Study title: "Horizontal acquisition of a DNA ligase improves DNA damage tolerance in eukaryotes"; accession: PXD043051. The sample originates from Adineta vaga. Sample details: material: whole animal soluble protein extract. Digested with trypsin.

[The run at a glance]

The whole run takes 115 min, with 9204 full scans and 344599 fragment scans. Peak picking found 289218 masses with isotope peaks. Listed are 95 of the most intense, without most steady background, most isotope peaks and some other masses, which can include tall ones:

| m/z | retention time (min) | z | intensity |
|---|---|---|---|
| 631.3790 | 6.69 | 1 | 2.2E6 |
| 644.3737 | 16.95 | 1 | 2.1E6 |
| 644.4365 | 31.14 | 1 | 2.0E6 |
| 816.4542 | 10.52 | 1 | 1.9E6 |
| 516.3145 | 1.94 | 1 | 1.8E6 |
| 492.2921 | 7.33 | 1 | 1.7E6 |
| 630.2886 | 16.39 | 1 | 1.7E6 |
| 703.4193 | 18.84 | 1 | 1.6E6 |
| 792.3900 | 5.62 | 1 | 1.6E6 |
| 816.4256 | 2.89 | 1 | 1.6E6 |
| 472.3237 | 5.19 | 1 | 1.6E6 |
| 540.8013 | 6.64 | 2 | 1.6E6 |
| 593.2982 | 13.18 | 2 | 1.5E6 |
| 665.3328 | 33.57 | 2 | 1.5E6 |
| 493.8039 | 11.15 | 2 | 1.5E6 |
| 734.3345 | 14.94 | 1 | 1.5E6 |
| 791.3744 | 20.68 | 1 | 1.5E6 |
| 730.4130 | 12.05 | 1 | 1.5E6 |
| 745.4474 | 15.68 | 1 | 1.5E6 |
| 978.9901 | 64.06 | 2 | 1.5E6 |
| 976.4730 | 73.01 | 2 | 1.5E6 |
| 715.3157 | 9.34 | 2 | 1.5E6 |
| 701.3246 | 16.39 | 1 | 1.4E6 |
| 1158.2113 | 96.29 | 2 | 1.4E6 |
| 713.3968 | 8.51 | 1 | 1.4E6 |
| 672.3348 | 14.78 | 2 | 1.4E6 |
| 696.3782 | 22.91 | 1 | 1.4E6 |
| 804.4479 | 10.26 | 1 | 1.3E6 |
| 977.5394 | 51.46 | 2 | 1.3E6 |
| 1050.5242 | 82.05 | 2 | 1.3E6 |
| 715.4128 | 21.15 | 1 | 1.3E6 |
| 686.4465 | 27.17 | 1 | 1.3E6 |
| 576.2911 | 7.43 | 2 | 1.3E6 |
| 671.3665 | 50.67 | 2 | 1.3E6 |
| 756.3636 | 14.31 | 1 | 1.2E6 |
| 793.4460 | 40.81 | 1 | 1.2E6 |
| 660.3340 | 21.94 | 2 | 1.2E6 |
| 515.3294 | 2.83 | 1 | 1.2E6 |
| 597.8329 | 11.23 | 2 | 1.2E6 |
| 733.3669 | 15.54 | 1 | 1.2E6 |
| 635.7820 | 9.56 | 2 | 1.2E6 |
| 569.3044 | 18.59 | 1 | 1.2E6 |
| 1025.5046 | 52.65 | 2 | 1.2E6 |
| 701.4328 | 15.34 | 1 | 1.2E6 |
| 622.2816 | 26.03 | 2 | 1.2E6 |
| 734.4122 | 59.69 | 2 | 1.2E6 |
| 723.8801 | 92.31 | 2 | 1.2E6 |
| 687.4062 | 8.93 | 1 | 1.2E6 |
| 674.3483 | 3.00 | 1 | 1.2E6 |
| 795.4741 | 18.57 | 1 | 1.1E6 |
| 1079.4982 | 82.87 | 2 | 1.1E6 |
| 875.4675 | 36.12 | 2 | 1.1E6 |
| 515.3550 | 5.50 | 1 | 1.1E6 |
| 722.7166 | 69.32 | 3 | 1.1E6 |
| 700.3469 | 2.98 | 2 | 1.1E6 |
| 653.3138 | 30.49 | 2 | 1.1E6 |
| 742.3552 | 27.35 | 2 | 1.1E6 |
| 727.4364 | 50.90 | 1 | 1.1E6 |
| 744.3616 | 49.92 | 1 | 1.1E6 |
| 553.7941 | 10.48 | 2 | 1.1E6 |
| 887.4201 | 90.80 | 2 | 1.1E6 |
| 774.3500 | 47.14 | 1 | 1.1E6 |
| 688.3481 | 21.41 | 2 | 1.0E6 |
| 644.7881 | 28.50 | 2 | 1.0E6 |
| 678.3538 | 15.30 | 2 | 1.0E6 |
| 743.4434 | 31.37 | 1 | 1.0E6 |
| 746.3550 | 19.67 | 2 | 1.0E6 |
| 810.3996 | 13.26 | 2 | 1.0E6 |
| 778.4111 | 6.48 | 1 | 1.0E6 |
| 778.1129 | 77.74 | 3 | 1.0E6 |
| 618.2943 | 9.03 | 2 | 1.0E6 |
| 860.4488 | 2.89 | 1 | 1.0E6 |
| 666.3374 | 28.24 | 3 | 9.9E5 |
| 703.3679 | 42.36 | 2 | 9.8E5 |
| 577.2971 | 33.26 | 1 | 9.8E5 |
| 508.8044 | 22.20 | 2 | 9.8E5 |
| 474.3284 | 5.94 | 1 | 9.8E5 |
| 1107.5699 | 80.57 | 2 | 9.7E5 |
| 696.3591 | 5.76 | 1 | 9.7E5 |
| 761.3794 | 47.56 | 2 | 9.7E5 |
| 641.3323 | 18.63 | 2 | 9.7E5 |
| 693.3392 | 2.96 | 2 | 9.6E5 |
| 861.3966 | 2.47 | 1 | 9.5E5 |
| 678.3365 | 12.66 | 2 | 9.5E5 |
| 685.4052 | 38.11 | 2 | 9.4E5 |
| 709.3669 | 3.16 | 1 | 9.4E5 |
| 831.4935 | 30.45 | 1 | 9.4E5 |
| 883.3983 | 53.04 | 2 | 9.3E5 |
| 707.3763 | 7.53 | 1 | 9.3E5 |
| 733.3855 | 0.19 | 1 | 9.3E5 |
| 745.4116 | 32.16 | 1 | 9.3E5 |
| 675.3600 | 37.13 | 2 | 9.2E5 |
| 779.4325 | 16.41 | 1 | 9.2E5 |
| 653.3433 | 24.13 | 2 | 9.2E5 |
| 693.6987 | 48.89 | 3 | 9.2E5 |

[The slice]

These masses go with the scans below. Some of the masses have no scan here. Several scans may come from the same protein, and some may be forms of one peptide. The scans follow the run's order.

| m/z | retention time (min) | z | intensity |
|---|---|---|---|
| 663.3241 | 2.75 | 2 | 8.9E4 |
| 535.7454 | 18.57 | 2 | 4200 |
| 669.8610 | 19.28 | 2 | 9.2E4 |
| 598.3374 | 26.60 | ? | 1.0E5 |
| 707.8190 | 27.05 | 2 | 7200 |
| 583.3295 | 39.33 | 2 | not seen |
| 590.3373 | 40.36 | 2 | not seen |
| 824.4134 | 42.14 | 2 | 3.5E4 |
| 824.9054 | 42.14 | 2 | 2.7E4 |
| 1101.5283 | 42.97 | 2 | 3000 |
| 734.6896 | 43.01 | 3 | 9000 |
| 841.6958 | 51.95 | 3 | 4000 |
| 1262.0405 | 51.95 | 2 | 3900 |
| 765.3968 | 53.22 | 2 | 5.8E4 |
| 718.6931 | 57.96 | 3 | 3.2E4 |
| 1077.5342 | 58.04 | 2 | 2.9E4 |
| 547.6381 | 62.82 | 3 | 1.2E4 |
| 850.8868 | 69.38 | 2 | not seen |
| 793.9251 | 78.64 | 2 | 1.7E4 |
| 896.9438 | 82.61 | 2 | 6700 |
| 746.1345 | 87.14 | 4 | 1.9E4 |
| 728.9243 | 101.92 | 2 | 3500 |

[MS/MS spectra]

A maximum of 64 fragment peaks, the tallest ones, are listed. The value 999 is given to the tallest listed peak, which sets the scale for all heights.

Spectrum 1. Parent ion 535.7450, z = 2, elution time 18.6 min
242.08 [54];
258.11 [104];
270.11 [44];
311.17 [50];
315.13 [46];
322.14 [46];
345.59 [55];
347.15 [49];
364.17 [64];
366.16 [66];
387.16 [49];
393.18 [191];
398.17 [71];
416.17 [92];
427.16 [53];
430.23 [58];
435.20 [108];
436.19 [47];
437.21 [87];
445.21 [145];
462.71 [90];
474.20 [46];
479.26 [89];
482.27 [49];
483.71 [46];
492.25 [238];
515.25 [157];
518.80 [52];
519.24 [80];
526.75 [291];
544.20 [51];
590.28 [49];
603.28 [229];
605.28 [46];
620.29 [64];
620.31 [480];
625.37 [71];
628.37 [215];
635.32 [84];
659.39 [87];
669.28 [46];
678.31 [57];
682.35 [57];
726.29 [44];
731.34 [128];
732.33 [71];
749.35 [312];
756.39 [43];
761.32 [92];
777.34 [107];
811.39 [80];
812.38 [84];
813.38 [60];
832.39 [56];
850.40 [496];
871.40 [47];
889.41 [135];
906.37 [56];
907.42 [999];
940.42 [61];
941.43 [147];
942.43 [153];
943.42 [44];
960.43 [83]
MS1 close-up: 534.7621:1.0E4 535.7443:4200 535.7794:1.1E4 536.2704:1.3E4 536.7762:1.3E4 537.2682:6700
Candidate peptides:
1) YGTEQVMDK - 99%
Peak assignments:
mz,ion
393.18,y3 +MDK
492.25,y4 +V
620.31,y5 +Q
749.35,y6 +E
850.40,y7 +T
907.42,y8 +G
322.14,b3 +YGT
678.31,b6 +EQV
603.28,y5-NH3
731.34,y6-H2O
832.39,y7-H2O
889.41,y8-H2O
445.21,y8-H2O(2+)
906.37,b8-H2O
258.11,internal EQ
474.20,internal QVMD

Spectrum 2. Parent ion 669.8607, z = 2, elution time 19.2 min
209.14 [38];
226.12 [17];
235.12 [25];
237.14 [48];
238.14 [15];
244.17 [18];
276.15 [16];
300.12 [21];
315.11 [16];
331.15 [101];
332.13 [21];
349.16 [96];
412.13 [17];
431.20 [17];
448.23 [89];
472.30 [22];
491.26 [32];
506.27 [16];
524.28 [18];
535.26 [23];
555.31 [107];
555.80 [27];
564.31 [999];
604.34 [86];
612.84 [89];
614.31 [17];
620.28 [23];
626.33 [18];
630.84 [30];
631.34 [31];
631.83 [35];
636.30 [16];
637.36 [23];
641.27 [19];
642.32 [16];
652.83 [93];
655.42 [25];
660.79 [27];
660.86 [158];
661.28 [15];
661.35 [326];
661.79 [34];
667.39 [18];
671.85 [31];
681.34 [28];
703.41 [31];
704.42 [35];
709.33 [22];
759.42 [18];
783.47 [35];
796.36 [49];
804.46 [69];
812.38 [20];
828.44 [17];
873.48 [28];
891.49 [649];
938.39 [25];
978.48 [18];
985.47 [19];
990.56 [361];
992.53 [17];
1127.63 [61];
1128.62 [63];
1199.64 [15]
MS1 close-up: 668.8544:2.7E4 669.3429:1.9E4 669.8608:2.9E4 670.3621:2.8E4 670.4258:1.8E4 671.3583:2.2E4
Candidate peptides:
1) NPHVSTVITGASR - 99%
Peak assignments:
mz,ion
491.26,y5
604.34,y6 +I
703.41,y7 +V
804.46,y8 +T
891.49,y9 +S
990.56,y10 +V
1127.63,y11 +H
564.31,y11(2+)
612.84,y12(2+) +P
349.16,b3 +NPH
448.23,b4 +V
535.26,b5 +S
873.48,y9-H2O
555.31,y11-H2O(2+)
555.80,y11-NH3(2+)
331.15,b3-H2O
332.13,b3-NH3
431.20,b4-NH3
660.86,precursor-H2O(2+)
661.35,precursor-NH3(2+)
235.12,internal PH
237.14,internal HV
238.14,internal HV iso1
1128.62,y11 iso1

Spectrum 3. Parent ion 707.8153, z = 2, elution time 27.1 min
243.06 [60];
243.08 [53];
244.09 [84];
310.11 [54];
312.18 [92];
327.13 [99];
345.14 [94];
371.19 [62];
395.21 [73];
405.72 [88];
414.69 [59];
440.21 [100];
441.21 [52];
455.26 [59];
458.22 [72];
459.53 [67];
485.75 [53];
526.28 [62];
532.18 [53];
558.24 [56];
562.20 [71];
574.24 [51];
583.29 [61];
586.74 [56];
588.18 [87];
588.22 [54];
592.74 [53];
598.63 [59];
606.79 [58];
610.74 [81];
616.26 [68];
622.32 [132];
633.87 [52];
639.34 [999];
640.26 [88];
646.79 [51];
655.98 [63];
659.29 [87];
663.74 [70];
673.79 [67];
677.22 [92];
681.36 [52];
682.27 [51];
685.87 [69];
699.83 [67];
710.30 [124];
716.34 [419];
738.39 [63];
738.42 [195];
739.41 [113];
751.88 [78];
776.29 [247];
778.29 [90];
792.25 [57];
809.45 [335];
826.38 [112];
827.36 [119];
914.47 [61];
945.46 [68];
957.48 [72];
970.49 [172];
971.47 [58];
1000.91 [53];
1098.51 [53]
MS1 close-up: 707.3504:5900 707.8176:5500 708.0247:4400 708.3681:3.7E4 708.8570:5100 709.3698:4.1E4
Candidate peptides:
1) DSGGEC(cam)AVPMVHR - 99%
Peak assignments:
mz,ion
312.18,y2 +HR
639.34,y5 +PMV
738.42,y6 +V
809.45,y7 +A
1098.51,y9 +EC(cam)
606.79,y11(2+) +GG
677.22,b7
776.29,b8 +V
622.32,y5-NH3
588.18,b6-H2O
244.09,internal GGE

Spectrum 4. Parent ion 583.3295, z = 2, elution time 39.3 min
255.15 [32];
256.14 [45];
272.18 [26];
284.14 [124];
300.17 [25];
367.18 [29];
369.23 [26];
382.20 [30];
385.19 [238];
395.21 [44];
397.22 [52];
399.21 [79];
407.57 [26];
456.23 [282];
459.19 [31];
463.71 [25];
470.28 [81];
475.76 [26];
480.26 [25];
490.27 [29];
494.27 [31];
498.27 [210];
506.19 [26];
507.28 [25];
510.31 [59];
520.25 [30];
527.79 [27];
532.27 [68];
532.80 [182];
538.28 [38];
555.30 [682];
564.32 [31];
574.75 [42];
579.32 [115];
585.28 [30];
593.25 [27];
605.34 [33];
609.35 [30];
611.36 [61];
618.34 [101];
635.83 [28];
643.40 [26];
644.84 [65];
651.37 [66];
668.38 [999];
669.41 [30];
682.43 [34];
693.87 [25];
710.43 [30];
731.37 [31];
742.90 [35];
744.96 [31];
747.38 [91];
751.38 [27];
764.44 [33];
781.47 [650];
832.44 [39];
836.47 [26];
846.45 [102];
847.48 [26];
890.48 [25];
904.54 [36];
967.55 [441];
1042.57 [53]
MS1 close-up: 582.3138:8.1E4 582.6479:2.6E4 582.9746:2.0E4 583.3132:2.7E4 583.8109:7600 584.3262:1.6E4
Candidate peptides:
1) TPWLIVGSHR - 99%
Peak assignments:
mz,ion
399.21,y3 +SHR
456.23,y4 +G
555.30,y5 +V
668.38,y6 +I
781.47,y7 +L
967.55,y8 +W
532.80,y9(2+) +P
385.19,b3 +TPW
498.27,b4 +L
611.36,b5 +I
710.43,b6 +V
538.28,y5-NH3
764.44,y7-NH3
475.76,y8-NH3(2+)
367.18,b3-H2O
480.26,b4-H2O
836.47,b8-H2O
470.28,a4
682.43,a6
256.14,internal PW-CO
272.18,internal WL-CO
284.14,internal PW
300.17,internal WL
397.22,internal PWL
510.31,internal PWLI

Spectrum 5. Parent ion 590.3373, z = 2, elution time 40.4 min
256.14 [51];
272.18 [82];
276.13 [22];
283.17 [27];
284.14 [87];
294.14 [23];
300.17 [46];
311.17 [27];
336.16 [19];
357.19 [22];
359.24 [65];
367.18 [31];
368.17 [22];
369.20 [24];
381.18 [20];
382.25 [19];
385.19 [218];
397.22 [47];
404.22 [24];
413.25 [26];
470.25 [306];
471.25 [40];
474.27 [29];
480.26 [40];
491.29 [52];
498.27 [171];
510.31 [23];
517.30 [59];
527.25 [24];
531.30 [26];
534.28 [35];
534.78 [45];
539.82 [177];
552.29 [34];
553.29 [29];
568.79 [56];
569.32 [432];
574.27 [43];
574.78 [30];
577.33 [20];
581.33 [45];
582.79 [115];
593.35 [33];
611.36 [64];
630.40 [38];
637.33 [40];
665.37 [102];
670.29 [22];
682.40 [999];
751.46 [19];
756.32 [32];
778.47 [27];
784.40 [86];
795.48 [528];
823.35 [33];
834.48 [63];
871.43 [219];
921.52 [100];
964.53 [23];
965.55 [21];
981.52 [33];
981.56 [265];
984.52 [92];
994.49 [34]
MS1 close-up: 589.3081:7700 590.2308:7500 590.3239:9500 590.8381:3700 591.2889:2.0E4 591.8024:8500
Candidate peptides:
1) TPWLIIGSHR - 45%
2) TPWLIVGSHR(me) - 40%
3) none of these - 15%
More than one sequence is compatible with the scan.
Peak assignments, taking the likeliest candidate:
mz,ion
569.32,y5
682.40,y6 +I
795.48,y7 +L
981.56,y8 +W
491.29,y8(2+)
539.82,y9(2+) +P
385.19,b3 +TPW
498.27,b4 +L
611.36,b5 +I
552.29,y5-NH3
665.37,y6-NH3
778.47,y7-NH3
531.30,y9-NH3(2+)
367.18,b3-H2O
480.26,b4-H2O
593.35,b5-H2O
357.19,a3
581.33,precursor-H2O(2+)
256.14,internal PW-CO
284.14,internal PW
300.17,internal WL
397.22,internal PWL
413.25,internal WLI
510.31,internal PWLI

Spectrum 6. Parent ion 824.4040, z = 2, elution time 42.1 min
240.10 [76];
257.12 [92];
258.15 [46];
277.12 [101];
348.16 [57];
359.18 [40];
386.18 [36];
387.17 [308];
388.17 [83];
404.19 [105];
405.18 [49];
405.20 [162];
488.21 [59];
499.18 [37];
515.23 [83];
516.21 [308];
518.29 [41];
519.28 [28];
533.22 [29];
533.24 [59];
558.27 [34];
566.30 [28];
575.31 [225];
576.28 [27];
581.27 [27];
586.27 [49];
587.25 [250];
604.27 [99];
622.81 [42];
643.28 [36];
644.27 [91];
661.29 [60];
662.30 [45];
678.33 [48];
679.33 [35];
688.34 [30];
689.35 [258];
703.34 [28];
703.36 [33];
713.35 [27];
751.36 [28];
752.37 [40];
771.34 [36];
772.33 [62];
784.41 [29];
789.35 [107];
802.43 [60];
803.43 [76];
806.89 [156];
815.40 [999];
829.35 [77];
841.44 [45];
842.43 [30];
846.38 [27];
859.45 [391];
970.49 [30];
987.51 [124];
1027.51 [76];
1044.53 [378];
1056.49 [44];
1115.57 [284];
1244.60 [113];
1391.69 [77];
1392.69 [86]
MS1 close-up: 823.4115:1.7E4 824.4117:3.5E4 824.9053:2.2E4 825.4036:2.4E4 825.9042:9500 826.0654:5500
Candidate peptides:
1) QQFEAGQGLNGLEEK - 99%
Peak assignments:
mz,ion
405.20,y3 +EEK
518.29,y4 +L
575.31,y5 +G
689.35,y6 +N
802.43,y7 +L
859.45,y8 +G
987.51,y9 +Q
1044.53,y10 +G
1115.57,y11 +A
1244.60,y12 +E
622.81,y12(2+)
1391.69,y13 +F
257.12,b2 +QQ
404.19,b3 +F
533.24,b4 +E
604.27,b5 +A
661.29,b6 +G
789.35,b7 +Q
846.38,b8 +G
258.15,y2-H2O
388.17,y3-NH3
558.27,y5-NH3
784.41,y7-H2O
841.44,y8-H2O
842.43,y8-NH3
970.49,y9-NH3
1027.51,y10-NH3
751.36,y14-H2O(2+)
240.10,b2-NH3
386.18,b3-H2O
387.17,b3-NH3
515.23,b4-H2O
516.21,b4-NH3
586.27,b5-H2O
587.25,b5-NH3
643.28,b6-H2O
644.27,b6-NH3
771.34,b7-H2O
772.33,b7-NH3
829.35,b8-NH3
815.40,precursor-H2O(2+)
277.12,internal FE
348.16,internal FEA
405.18,internal QFE
1392.69,y13 iso1

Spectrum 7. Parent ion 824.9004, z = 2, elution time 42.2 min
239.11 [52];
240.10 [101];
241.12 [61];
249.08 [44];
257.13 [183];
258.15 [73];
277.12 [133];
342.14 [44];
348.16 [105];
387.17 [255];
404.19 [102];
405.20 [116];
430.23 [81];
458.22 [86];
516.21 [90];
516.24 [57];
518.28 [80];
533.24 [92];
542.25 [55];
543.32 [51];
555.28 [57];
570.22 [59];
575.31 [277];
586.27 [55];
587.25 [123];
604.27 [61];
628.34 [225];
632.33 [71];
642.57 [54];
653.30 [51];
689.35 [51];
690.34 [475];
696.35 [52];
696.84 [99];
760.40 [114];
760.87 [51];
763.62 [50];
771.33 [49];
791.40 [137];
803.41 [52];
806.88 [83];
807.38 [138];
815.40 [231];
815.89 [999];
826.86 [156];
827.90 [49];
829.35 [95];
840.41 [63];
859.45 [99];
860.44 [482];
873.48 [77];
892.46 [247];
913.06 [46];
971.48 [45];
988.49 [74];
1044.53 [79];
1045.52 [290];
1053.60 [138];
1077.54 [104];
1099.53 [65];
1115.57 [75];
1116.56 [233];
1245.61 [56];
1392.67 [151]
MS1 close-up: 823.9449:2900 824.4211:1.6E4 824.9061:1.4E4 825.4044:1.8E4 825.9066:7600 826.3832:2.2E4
Compared with scan 6, this peptide measures about 0.99 Da heavier. The peaks in common include scan 6's b2, b3, b4, b5, y3, y4 and y5. Shifted by that mass: scan 6's y6 to 690.34, y7 to 803.41, y8 to 860.44, y9 to 988.49, y10 to 1045.52.
Candidate peptides:
1) QQFEAGQGLN(deam)GLEEK - 98%
Peak assignments:
mz,ion
405.20,y3 +EEK
518.28,y4 +L
575.31,y5 +G
690.34,y6 +N(deam)
803.41,y7 +L
860.44,y8 +G
988.49,y9 +Q
1045.52,y10 +G
1116.56,y11 +A
1245.61,y12 +E
1392.67,y13 +F
696.84,y13(2+)
760.87,y14(2+) +Q
257.13,b2 +QQ
404.19,b3 +F
533.24,b4 +E
604.27,b5 +A
258.15,y2-H2O
971.48,y9-NH3
1099.53,y11-NH3
239.11,b2-H2O
240.10,b2-NH3
387.17,b3-NH3
516.21,b4-NH3
586.27,b5-H2O
587.25,b5-NH3
771.33,b7-H2O
829.35,b8-NH3
815.89,precursor-H2O(2+)
277.12,internal FE
348.16,internal FEA

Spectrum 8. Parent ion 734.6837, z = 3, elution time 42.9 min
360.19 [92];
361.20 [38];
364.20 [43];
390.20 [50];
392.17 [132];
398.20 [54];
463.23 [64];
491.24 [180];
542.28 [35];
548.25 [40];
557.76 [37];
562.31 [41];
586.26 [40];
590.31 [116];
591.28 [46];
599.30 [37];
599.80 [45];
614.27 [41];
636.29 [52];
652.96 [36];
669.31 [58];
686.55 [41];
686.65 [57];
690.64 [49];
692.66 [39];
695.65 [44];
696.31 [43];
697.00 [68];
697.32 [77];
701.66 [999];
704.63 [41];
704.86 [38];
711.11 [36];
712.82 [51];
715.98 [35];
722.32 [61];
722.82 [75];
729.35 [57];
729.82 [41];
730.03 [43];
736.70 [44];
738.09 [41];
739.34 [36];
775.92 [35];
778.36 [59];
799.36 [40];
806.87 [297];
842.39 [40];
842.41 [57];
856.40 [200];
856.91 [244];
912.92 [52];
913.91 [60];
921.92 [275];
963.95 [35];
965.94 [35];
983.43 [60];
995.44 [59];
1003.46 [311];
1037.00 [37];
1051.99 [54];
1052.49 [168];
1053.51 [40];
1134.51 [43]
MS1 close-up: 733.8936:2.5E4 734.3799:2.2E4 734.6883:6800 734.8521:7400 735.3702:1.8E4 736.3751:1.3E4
Candidate peptides:
1) VPYMVGIGNHEYDHLTGGDK - 99%
Peak assignments:
mz,ion
842.39,y8
1134.51,y10 +EY
636.29,y11(2+) +H
778.36,y14(2+) +IGN
856.40,y16(2+) +VG
921.92,y17(2+) +M
1003.46,y18(2+) +Y
1051.99,y19(2+) +P
701.66,y19(3+)
360.19,b3 +VPY
590.31,b5 +MV
599.30,b11(2+)
806.87,b14(2+) +YDH
712.82,y13-H2O(2+)
912.92,y17-H2O(2+)
729.82,b13-NH3(2+)
562.31,a5
392.17,internal PYM
548.25,internal PYMVG
599.80,b11(2+) iso1
856.91,y16(2+) iso1

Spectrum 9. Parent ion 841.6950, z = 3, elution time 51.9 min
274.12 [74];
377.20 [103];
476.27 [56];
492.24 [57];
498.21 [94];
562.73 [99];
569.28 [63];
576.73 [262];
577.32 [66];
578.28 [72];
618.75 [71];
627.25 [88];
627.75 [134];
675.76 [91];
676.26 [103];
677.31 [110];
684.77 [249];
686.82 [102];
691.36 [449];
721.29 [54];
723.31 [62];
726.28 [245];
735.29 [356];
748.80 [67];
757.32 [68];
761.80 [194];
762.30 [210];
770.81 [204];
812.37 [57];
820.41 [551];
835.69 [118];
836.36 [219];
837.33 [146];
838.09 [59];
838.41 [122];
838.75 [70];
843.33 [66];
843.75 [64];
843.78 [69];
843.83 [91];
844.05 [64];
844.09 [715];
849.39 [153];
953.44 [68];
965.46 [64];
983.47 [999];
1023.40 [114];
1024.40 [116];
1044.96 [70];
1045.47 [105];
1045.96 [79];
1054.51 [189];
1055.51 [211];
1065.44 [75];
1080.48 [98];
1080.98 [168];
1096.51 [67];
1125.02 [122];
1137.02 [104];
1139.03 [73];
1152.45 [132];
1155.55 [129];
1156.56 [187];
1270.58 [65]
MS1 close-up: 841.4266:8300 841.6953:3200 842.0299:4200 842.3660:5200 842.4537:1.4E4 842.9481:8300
Candidate peptides:
1) FDTKDDDWETDTAYENTVTEK - 99%
Peak assignments:
mz,ion
377.20,y3 +TEK
476.27,y4 +V
577.32,y5 +T
691.36,y6 +N
820.41,y7 +E
983.47,y8 +Y
1054.51,y9 +A
1155.55,y10 +T
578.28,y10(2+)
1270.58,y11 +D
1080.48,y18(2+)
492.24,b4
837.33,b7 +DDD
1023.40,b8 +W
1152.45,b9 +E
576.73,b9(2+)
627.25,b10(2+) +T
684.77,b11(2+) +D
735.29,b12(2+) +T
770.81,b13(2+) +A
1024.40,b17(2+)
965.46,y8-H2O
569.28,y10-H2O(2+)
677.31,y12-H2O(2+)
675.76,b11-H2O(2+)
726.28,b12-H2O(2+)
761.80,b13-H2O(2+)
762.30,b13-NH3(2+)
843.33,b14-H2O(2+)
843.83,b14-NH3(2+)
1065.44,b18-NH3(2+)
835.69,precursor-H2O(3+)
627.75,b10(2+) iso1
676.26,b11-H2O(2+) iso1
1055.51,y9 iso1
1080.98,y18(2+) iso1

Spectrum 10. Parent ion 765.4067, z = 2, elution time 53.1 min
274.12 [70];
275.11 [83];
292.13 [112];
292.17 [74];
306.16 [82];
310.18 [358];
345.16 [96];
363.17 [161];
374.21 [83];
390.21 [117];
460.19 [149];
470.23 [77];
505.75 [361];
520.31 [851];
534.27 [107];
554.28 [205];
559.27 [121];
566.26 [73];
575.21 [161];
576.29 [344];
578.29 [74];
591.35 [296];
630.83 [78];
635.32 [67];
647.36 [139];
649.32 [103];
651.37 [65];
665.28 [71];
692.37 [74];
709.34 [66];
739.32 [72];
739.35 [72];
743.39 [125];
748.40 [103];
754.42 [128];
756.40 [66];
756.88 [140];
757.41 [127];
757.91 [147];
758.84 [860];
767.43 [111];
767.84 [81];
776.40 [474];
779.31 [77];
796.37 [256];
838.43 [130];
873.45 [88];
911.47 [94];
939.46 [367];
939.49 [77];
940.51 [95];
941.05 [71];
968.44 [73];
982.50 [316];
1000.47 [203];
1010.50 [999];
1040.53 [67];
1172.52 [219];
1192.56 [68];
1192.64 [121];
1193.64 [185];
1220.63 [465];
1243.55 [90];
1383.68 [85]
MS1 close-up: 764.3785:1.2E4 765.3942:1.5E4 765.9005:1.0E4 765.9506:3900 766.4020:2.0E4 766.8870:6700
Candidate peptides:
1) TRFE(me)VEYAPLYK - 25%
2) TRFEVE(me)YAPLYK - 25%
3) TR(me)FEVEYAPLYK - 20%
4) none of these - 30%
These differ only in where the modification sits.
Peak assignments, taking the likeliest candidate:
mz,ion
310.18,y2 +YK
520.31,y4 +PL
591.35,y5 +A
754.42,y6 +Y
647.36,b5
776.40,b6 +E
939.46,b7 +Y
470.23,b7(2+)
1010.50,b8 +A
505.75,b8(2+)
554.28,b9(2+) +P
1220.63,b10 +L
1383.68,b11 +Y
292.17,y2-H2O
748.40,a6
982.50,a8
1192.64,a10
756.40,precursor-H2O(2+)
756.88,precursor-NH3(2+)

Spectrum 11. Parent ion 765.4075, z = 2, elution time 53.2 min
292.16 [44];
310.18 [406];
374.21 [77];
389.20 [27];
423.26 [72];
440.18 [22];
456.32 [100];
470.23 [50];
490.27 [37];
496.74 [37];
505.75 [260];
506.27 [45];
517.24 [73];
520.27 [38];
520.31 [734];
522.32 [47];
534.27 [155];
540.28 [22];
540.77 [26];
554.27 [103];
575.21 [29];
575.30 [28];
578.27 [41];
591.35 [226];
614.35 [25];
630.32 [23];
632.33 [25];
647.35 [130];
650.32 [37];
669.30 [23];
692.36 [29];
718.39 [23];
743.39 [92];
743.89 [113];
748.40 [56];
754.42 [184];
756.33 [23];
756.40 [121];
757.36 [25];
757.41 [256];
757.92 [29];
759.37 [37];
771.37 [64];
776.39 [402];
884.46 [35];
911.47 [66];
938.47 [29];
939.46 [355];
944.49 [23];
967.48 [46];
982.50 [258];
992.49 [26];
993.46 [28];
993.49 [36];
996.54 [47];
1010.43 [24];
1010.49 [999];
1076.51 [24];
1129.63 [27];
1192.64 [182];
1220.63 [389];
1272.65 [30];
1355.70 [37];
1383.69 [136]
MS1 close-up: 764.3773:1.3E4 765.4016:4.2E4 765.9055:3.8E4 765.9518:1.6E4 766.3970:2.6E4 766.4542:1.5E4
Candidate peptides: no confident match

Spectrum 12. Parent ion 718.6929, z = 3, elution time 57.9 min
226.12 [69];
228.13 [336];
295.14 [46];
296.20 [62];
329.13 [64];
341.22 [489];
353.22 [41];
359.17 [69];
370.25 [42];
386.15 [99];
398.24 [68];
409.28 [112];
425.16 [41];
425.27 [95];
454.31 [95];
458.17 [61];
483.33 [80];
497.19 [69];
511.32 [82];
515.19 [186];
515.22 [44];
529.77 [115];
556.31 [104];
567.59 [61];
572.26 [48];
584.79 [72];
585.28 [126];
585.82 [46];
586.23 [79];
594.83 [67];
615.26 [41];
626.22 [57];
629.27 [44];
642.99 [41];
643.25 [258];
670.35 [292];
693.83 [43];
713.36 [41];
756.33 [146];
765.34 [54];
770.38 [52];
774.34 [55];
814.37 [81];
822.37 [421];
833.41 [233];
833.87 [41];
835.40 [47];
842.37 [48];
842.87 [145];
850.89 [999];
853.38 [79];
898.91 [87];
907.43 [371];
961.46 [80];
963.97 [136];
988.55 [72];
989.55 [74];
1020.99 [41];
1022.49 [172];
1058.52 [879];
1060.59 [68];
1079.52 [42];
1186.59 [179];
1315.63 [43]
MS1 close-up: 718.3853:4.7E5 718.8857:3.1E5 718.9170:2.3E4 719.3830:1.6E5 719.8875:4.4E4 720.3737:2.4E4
Candidate peptides:
1) LNLIGPC(cam)AEQPQYNMLHR - 99%
Peak assignments:
mz,ion
425.27,y3 +LHR
556.31,y4 +M
670.35,y5 +N
833.41,y6 +Y
961.46,y7 +Q
1058.52,y8 +P
529.77,y8(2+)
1186.59,y9 +Q
1315.63,y10 +E
693.83,y11(2+) +A
822.37,y13(2+) +PC(cam)
850.89,y14(2+) +G
907.43,y15(2+) +I
963.97,y16(2+) +L
1020.99,y17(2+) +N
228.13,b2 +LN
341.22,b3 +L
454.31,b4 +I
511.32,b5 +G
585.28,y9-NH3(2+)
765.34,y12-NH3(2+)
842.37,y14-NH3(2+)
898.91,y15-NH3(2+)
1079.52,b10-NH3
483.33,a5
226.12,internal QP
329.13,internal PC(cam)A
386.15,internal GPC(cam)A
458.17,internal PC(cam)AE
586.23,internal PC(cam)AEQ

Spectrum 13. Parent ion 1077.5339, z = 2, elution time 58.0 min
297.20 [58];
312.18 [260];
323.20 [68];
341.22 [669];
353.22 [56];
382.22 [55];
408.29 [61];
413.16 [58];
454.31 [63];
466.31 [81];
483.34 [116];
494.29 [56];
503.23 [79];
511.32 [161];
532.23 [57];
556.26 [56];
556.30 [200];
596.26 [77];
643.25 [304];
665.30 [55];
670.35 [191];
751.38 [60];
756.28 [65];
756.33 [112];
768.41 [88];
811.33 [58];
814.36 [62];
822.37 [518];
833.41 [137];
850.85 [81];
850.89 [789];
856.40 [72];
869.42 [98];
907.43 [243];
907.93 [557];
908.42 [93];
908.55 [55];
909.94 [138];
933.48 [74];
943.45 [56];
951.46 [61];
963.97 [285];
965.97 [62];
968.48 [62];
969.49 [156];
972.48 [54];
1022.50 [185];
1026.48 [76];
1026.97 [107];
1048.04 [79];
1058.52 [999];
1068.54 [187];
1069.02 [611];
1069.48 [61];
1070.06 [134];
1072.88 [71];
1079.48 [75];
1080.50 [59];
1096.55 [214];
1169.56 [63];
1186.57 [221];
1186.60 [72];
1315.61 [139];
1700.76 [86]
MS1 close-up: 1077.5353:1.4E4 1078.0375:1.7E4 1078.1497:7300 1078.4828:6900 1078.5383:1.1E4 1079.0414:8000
Same neutral mass as scan 12, in a different charge state and at about the same time. The peaks in common include scan 12's y6, y8, y9, y10, y13(2+), y14(2+), y15(2+) and y16(2+).
Candidate peptides:
1) LNLIGPC(cam)AEQPQYNMLHR - 99%
Peak assignments:
mz,ion
312.18,y2 +HR
556.30,y4 +ML
670.35,y5 +N
833.41,y6 +Y
1058.52,y8 +PQ
1186.57,y9 +Q
1315.61,y10 +E
822.37,y13(2+) +PC(cam)A
1700.76,y14 +G
850.89,y14(2+)
907.43,y15(2+) +I
963.97,y16(2+) +L
341.22,b3 +LNL
454.31,b4 +I
511.32,b5 +G
768.41,b7 +PC(cam)
968.48,b9 +AE
1096.55,b10 +Q
1169.56,y9-NH3
323.20,b3-H2O
494.29,b5-NH3
751.38,b7-NH3
951.46,b9-NH3
1068.54,precursor-H2O(2+)
1069.02,precursor-NH3(2+)

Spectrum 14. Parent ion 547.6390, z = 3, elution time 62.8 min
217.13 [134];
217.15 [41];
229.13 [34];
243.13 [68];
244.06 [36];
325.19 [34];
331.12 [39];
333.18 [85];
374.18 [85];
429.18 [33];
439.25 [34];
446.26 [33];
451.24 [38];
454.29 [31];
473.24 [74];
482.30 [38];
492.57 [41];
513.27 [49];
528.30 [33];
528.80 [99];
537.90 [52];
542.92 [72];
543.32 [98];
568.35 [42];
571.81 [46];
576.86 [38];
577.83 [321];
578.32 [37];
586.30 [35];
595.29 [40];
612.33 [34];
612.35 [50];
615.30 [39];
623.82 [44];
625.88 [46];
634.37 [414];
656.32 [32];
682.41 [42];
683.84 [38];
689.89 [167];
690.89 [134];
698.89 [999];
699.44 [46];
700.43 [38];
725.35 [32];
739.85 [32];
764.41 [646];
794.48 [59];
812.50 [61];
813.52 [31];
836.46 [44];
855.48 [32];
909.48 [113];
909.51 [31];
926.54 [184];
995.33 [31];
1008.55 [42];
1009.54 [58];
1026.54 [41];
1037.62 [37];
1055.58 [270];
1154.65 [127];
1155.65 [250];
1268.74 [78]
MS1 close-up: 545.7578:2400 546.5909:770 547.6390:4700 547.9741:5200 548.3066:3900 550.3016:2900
Candidate peptides: none found

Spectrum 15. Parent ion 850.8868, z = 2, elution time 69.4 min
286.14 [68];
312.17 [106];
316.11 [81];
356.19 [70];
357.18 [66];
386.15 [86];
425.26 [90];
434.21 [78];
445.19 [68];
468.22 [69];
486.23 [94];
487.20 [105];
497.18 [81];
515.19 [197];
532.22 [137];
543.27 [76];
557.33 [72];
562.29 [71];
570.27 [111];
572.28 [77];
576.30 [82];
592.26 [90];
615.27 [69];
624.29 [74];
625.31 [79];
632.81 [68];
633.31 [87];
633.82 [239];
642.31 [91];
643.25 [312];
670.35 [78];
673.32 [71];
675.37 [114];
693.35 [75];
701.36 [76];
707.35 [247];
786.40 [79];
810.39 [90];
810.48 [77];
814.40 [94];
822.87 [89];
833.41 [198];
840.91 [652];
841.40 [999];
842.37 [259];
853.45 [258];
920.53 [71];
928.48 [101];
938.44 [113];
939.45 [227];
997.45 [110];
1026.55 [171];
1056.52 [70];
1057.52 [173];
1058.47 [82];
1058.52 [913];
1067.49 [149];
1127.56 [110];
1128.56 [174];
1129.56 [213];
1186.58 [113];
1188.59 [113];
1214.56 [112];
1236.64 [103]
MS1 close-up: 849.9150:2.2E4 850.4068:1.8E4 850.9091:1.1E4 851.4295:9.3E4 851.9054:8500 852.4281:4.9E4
Relative to scan 13, this peptide measures about 453.29 Da lighter. Shared peaks include scan 13's y2, y5, y6, y8 and y9. Moved by the same mass: that scan's b9 to 515.19 (b5 here), b10 to 643.25 (b6 here).
Candidate peptides:
1) GPC(cam)AEQPQYNMLHR - 99%
Peak assignments:
mz,ion
312.17,y2 +HR
425.26,y3 +L
670.35,y5 +NM
833.41,y6 +Y
1058.52,y8 +PQ
1186.58,y9 +Q
386.15,b4
515.19,b5 +E
643.25,b6 +Q
497.18,b5-H2O
487.20,a5
842.37,precursor-NH3(2+)

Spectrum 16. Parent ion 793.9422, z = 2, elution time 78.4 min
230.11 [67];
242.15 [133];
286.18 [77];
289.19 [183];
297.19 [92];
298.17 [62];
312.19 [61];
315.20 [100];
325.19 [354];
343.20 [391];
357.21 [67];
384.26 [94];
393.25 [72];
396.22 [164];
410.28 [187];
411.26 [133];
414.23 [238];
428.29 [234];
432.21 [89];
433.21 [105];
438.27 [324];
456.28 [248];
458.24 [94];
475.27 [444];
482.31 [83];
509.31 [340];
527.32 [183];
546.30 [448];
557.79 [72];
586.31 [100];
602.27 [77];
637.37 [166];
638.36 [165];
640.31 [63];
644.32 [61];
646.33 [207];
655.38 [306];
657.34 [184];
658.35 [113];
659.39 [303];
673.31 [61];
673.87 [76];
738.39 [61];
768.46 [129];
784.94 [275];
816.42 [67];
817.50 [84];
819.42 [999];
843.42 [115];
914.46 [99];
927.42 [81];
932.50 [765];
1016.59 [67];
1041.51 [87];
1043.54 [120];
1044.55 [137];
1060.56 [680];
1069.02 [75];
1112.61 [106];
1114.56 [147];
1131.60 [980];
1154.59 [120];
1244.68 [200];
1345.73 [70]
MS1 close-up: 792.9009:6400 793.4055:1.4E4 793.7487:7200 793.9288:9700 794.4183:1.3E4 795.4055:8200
Candidate peptides:
1) LGATLAQLC(cam)LAWAAK - 99%
Peak assignments:
mz,ion
289.19,y3 +AAK
475.27,y4 +W
546.30,y5 +A
659.39,y6 +L
819.42,y7 +C(cam)
932.50,y8 +L
1060.56,y9 +Q
1131.60,y10 +A
1244.68,y11 +L
1345.73,y12 +T
242.15,b3 +LGA
343.20,b4 +T
456.28,b5 +L
527.32,b6 +A
655.38,b7 +Q
768.46,b8 +L
1112.61,b11 +C(cam)LA
458.24,y4-NH3
1043.54,y9-NH3
557.79,y10-NH3(2+)
325.19,b4-H2O
438.27,b5-H2O
509.31,b6-H2O
637.37,b7-H2O
315.20,a4
428.29,a5
784.94,precursor-H2O(2+)
286.18,internal ATL
357.21,internal ATLA
414.23,internal TLAQ
1044.55,y9-NH3 iso1

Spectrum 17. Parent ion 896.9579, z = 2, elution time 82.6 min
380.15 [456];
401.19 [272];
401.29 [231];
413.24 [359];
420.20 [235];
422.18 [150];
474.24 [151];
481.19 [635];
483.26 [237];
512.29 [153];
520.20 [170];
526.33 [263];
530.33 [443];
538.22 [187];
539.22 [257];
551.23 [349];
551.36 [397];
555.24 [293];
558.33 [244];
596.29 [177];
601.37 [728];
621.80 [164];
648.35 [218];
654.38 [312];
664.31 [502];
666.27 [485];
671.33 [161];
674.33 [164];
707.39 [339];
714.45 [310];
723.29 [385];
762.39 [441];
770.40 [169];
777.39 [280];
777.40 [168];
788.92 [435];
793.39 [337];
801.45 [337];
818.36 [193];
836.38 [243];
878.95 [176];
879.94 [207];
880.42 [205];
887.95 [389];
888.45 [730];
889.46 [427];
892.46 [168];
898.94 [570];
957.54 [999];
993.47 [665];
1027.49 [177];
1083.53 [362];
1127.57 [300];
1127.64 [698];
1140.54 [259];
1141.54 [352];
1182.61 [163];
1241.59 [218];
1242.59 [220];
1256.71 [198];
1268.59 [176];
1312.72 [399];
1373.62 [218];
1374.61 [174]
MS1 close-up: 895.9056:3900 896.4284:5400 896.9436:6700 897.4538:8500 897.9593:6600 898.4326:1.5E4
Candidate peptides:
1) TDYTGQGIDQLAELIR - 99%
Peak assignments:
mz,ion
401.29,y3 +LIR
530.33,y4 +E
601.37,y5 +A
714.45,y6 +L
957.54,y8 +DQ
1127.64,y10 +GI
1312.72,y12 +GQ
707.39,y13(2+) +T
788.92,y14(2+) +Y
380.15,b3 +TDY
481.19,b4 +T
538.22,b5 +G
666.27,b6 +Q
723.29,b7 +G
836.38,b8 +I
648.35,y12-NH3(2+)
520.20,b5-H2O
818.36,b8-H2O
1374.61,b13-H2O
887.95,precursor-H2O(2+)
888.45,precursor-NH3(2+)
Looks chimeric with: IVEALQFSELLESC(cam)R/2 at m/z 897.46, with b4 413.24, y3 422.18, b5 526.33, y4 551.23, b6 654.38, y5 664.31, b7 801.45, y8 993.47, y9 1140.54, y10 1268.59

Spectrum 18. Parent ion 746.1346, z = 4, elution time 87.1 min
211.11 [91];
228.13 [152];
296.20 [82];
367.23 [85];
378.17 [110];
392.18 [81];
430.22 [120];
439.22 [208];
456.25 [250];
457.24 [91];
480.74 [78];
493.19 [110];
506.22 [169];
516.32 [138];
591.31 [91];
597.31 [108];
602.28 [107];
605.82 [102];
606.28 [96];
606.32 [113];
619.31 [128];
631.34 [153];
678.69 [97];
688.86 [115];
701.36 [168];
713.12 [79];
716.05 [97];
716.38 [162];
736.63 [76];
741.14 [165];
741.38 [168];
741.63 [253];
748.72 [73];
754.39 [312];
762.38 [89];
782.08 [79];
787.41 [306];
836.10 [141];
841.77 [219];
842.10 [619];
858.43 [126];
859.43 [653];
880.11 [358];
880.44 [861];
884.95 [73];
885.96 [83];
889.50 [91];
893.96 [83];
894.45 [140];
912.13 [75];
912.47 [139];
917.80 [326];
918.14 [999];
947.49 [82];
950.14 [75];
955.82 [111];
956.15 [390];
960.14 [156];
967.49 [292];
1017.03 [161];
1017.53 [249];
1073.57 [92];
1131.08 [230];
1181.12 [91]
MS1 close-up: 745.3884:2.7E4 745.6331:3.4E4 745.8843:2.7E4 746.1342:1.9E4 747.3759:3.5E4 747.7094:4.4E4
Candidate peptides:
1) LNLEYVDIVFAHRPDTHTPMDEIVR selected as M+1 - 90%
Peak assignments:
mz,ion
516.32,y4
631.34,y5 +D
762.38,y6 +M
859.43,y7 +P
430.22,y7(2+)
480.74,y8(2+) +T
228.13,b2 +LN
211.11,b2-NH3
741.38,precursor-H2O(4+)
741.63,precursor-H2O(4+) iso1

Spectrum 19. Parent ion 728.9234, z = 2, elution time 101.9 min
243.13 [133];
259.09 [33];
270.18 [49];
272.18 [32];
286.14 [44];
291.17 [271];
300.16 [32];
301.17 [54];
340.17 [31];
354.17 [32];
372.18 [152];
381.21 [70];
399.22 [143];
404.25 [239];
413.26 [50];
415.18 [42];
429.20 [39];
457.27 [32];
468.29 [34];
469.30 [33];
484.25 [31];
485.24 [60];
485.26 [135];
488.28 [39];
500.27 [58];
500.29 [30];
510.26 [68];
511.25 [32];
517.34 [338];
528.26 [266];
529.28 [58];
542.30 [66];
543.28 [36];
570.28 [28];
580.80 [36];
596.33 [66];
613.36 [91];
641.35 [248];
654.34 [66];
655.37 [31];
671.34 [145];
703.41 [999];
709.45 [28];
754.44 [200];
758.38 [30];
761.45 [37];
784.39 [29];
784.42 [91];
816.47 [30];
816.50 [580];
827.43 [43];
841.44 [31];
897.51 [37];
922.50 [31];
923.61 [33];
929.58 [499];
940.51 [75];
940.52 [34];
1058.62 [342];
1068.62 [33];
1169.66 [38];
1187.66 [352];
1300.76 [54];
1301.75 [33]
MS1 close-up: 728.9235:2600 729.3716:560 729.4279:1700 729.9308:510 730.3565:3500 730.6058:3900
Candidate peptides: not identified

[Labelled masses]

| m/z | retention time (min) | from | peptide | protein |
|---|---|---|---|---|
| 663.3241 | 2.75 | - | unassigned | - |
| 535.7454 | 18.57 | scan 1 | YGTEQVMDK | Uncharacterized protein (A0A813M951) |
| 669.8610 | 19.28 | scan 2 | NPHVSTVITGASR | Thymidylate synthase (A0A813ZJ74) |
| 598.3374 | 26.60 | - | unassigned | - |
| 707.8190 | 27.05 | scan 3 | DSGGEC(cam)AVPMVHR | Purple acid phosphatase (A0A813V787) |
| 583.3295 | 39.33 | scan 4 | TPWLIVGSHR | Purple acid phosphatase (A0A813V787) |
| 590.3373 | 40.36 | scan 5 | TPWLIIGSHR (only a guess) | - |
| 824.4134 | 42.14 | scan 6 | QQFEAGQGLNGLEEK | Thymidylate synthase (A0A813ZJ74) |
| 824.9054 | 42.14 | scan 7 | QQFEAGQGLN(deam)GLEEK | Thymidylate synthase (A0A813ZJ74) |
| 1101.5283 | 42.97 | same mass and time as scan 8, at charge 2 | VPYMVGIGNHEYDHLTGGDK | a variant or close relative of Purple acid phosphatase (A0A813V787) |
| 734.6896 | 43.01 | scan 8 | VPYMVGIGNHEYDHLTGGDK | a variant or close relative of Purple acid phosphatase (A0A813V787) |
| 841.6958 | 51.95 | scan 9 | FDTKDDDWETDTAYENTVTEK | Uncharacterized protein (A0A813M951) |
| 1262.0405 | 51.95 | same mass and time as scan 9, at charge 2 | FDTKDDDWETDTAYENTVTEK | Uncharacterized protein (A0A813M951) |
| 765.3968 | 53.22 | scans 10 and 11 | TRFE(me)VEYAPLYK (only a guess) | Thymidylate synthase (A0A813ZJ74), if the peptide is right |
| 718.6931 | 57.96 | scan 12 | LNLIGPC(cam)AEQPQYNMLHR | Thymidylate synthase (A0A813ZJ74) |
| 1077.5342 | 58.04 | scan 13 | LNLIGPC(cam)AEQPQYNMLHR | Thymidylate synthase (A0A813ZJ74) |
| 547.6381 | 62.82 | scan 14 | unassigned | - |
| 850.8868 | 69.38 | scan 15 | GPC(cam)AEQPQYNMLHR | Thymidylate synthase (A0A813ZJ74) |
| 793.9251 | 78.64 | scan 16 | LGATLAQLC(cam)LAWAAK | Thymidylate synthase (A0A813ZJ74) |
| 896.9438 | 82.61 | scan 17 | TDYTGQGIDQLAELIR | Thymidylate synthase (A0A813ZJ74) |
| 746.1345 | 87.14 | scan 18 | LNLEYVDIVFAHRPDTHTPMDEIVR selected as M+1 | Thymidylate synthase (A0A813ZJ74) |
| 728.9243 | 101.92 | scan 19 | unassigned | - |

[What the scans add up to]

- Scans 1 and 9: 2 peptides of Uncharacterized protein (IZO911_LOCUS1853, A0A813M951, Adineta steineri). These scans cover residues 21-41 and 92-100 of its 119 residues.
- Scans 2, 6, 7, 12, 13, 15, 16, 17 and 18: 7 peptides of Thymidylate synthase (XAT740_LOCUS7929, A0A813ZJ74, Adineta ricciae). These scans cover residues 145-160, 480-504, 538-555, 612-626 and 645-672 of its 715 residues. Scan 10 may belong here too.
- Scans 3, 4 and 8: 3 peptides of Purple acid phosphatase (XAT740_LOCUS4540, A0A813V787, Adineta ricciae) or of its close relatives.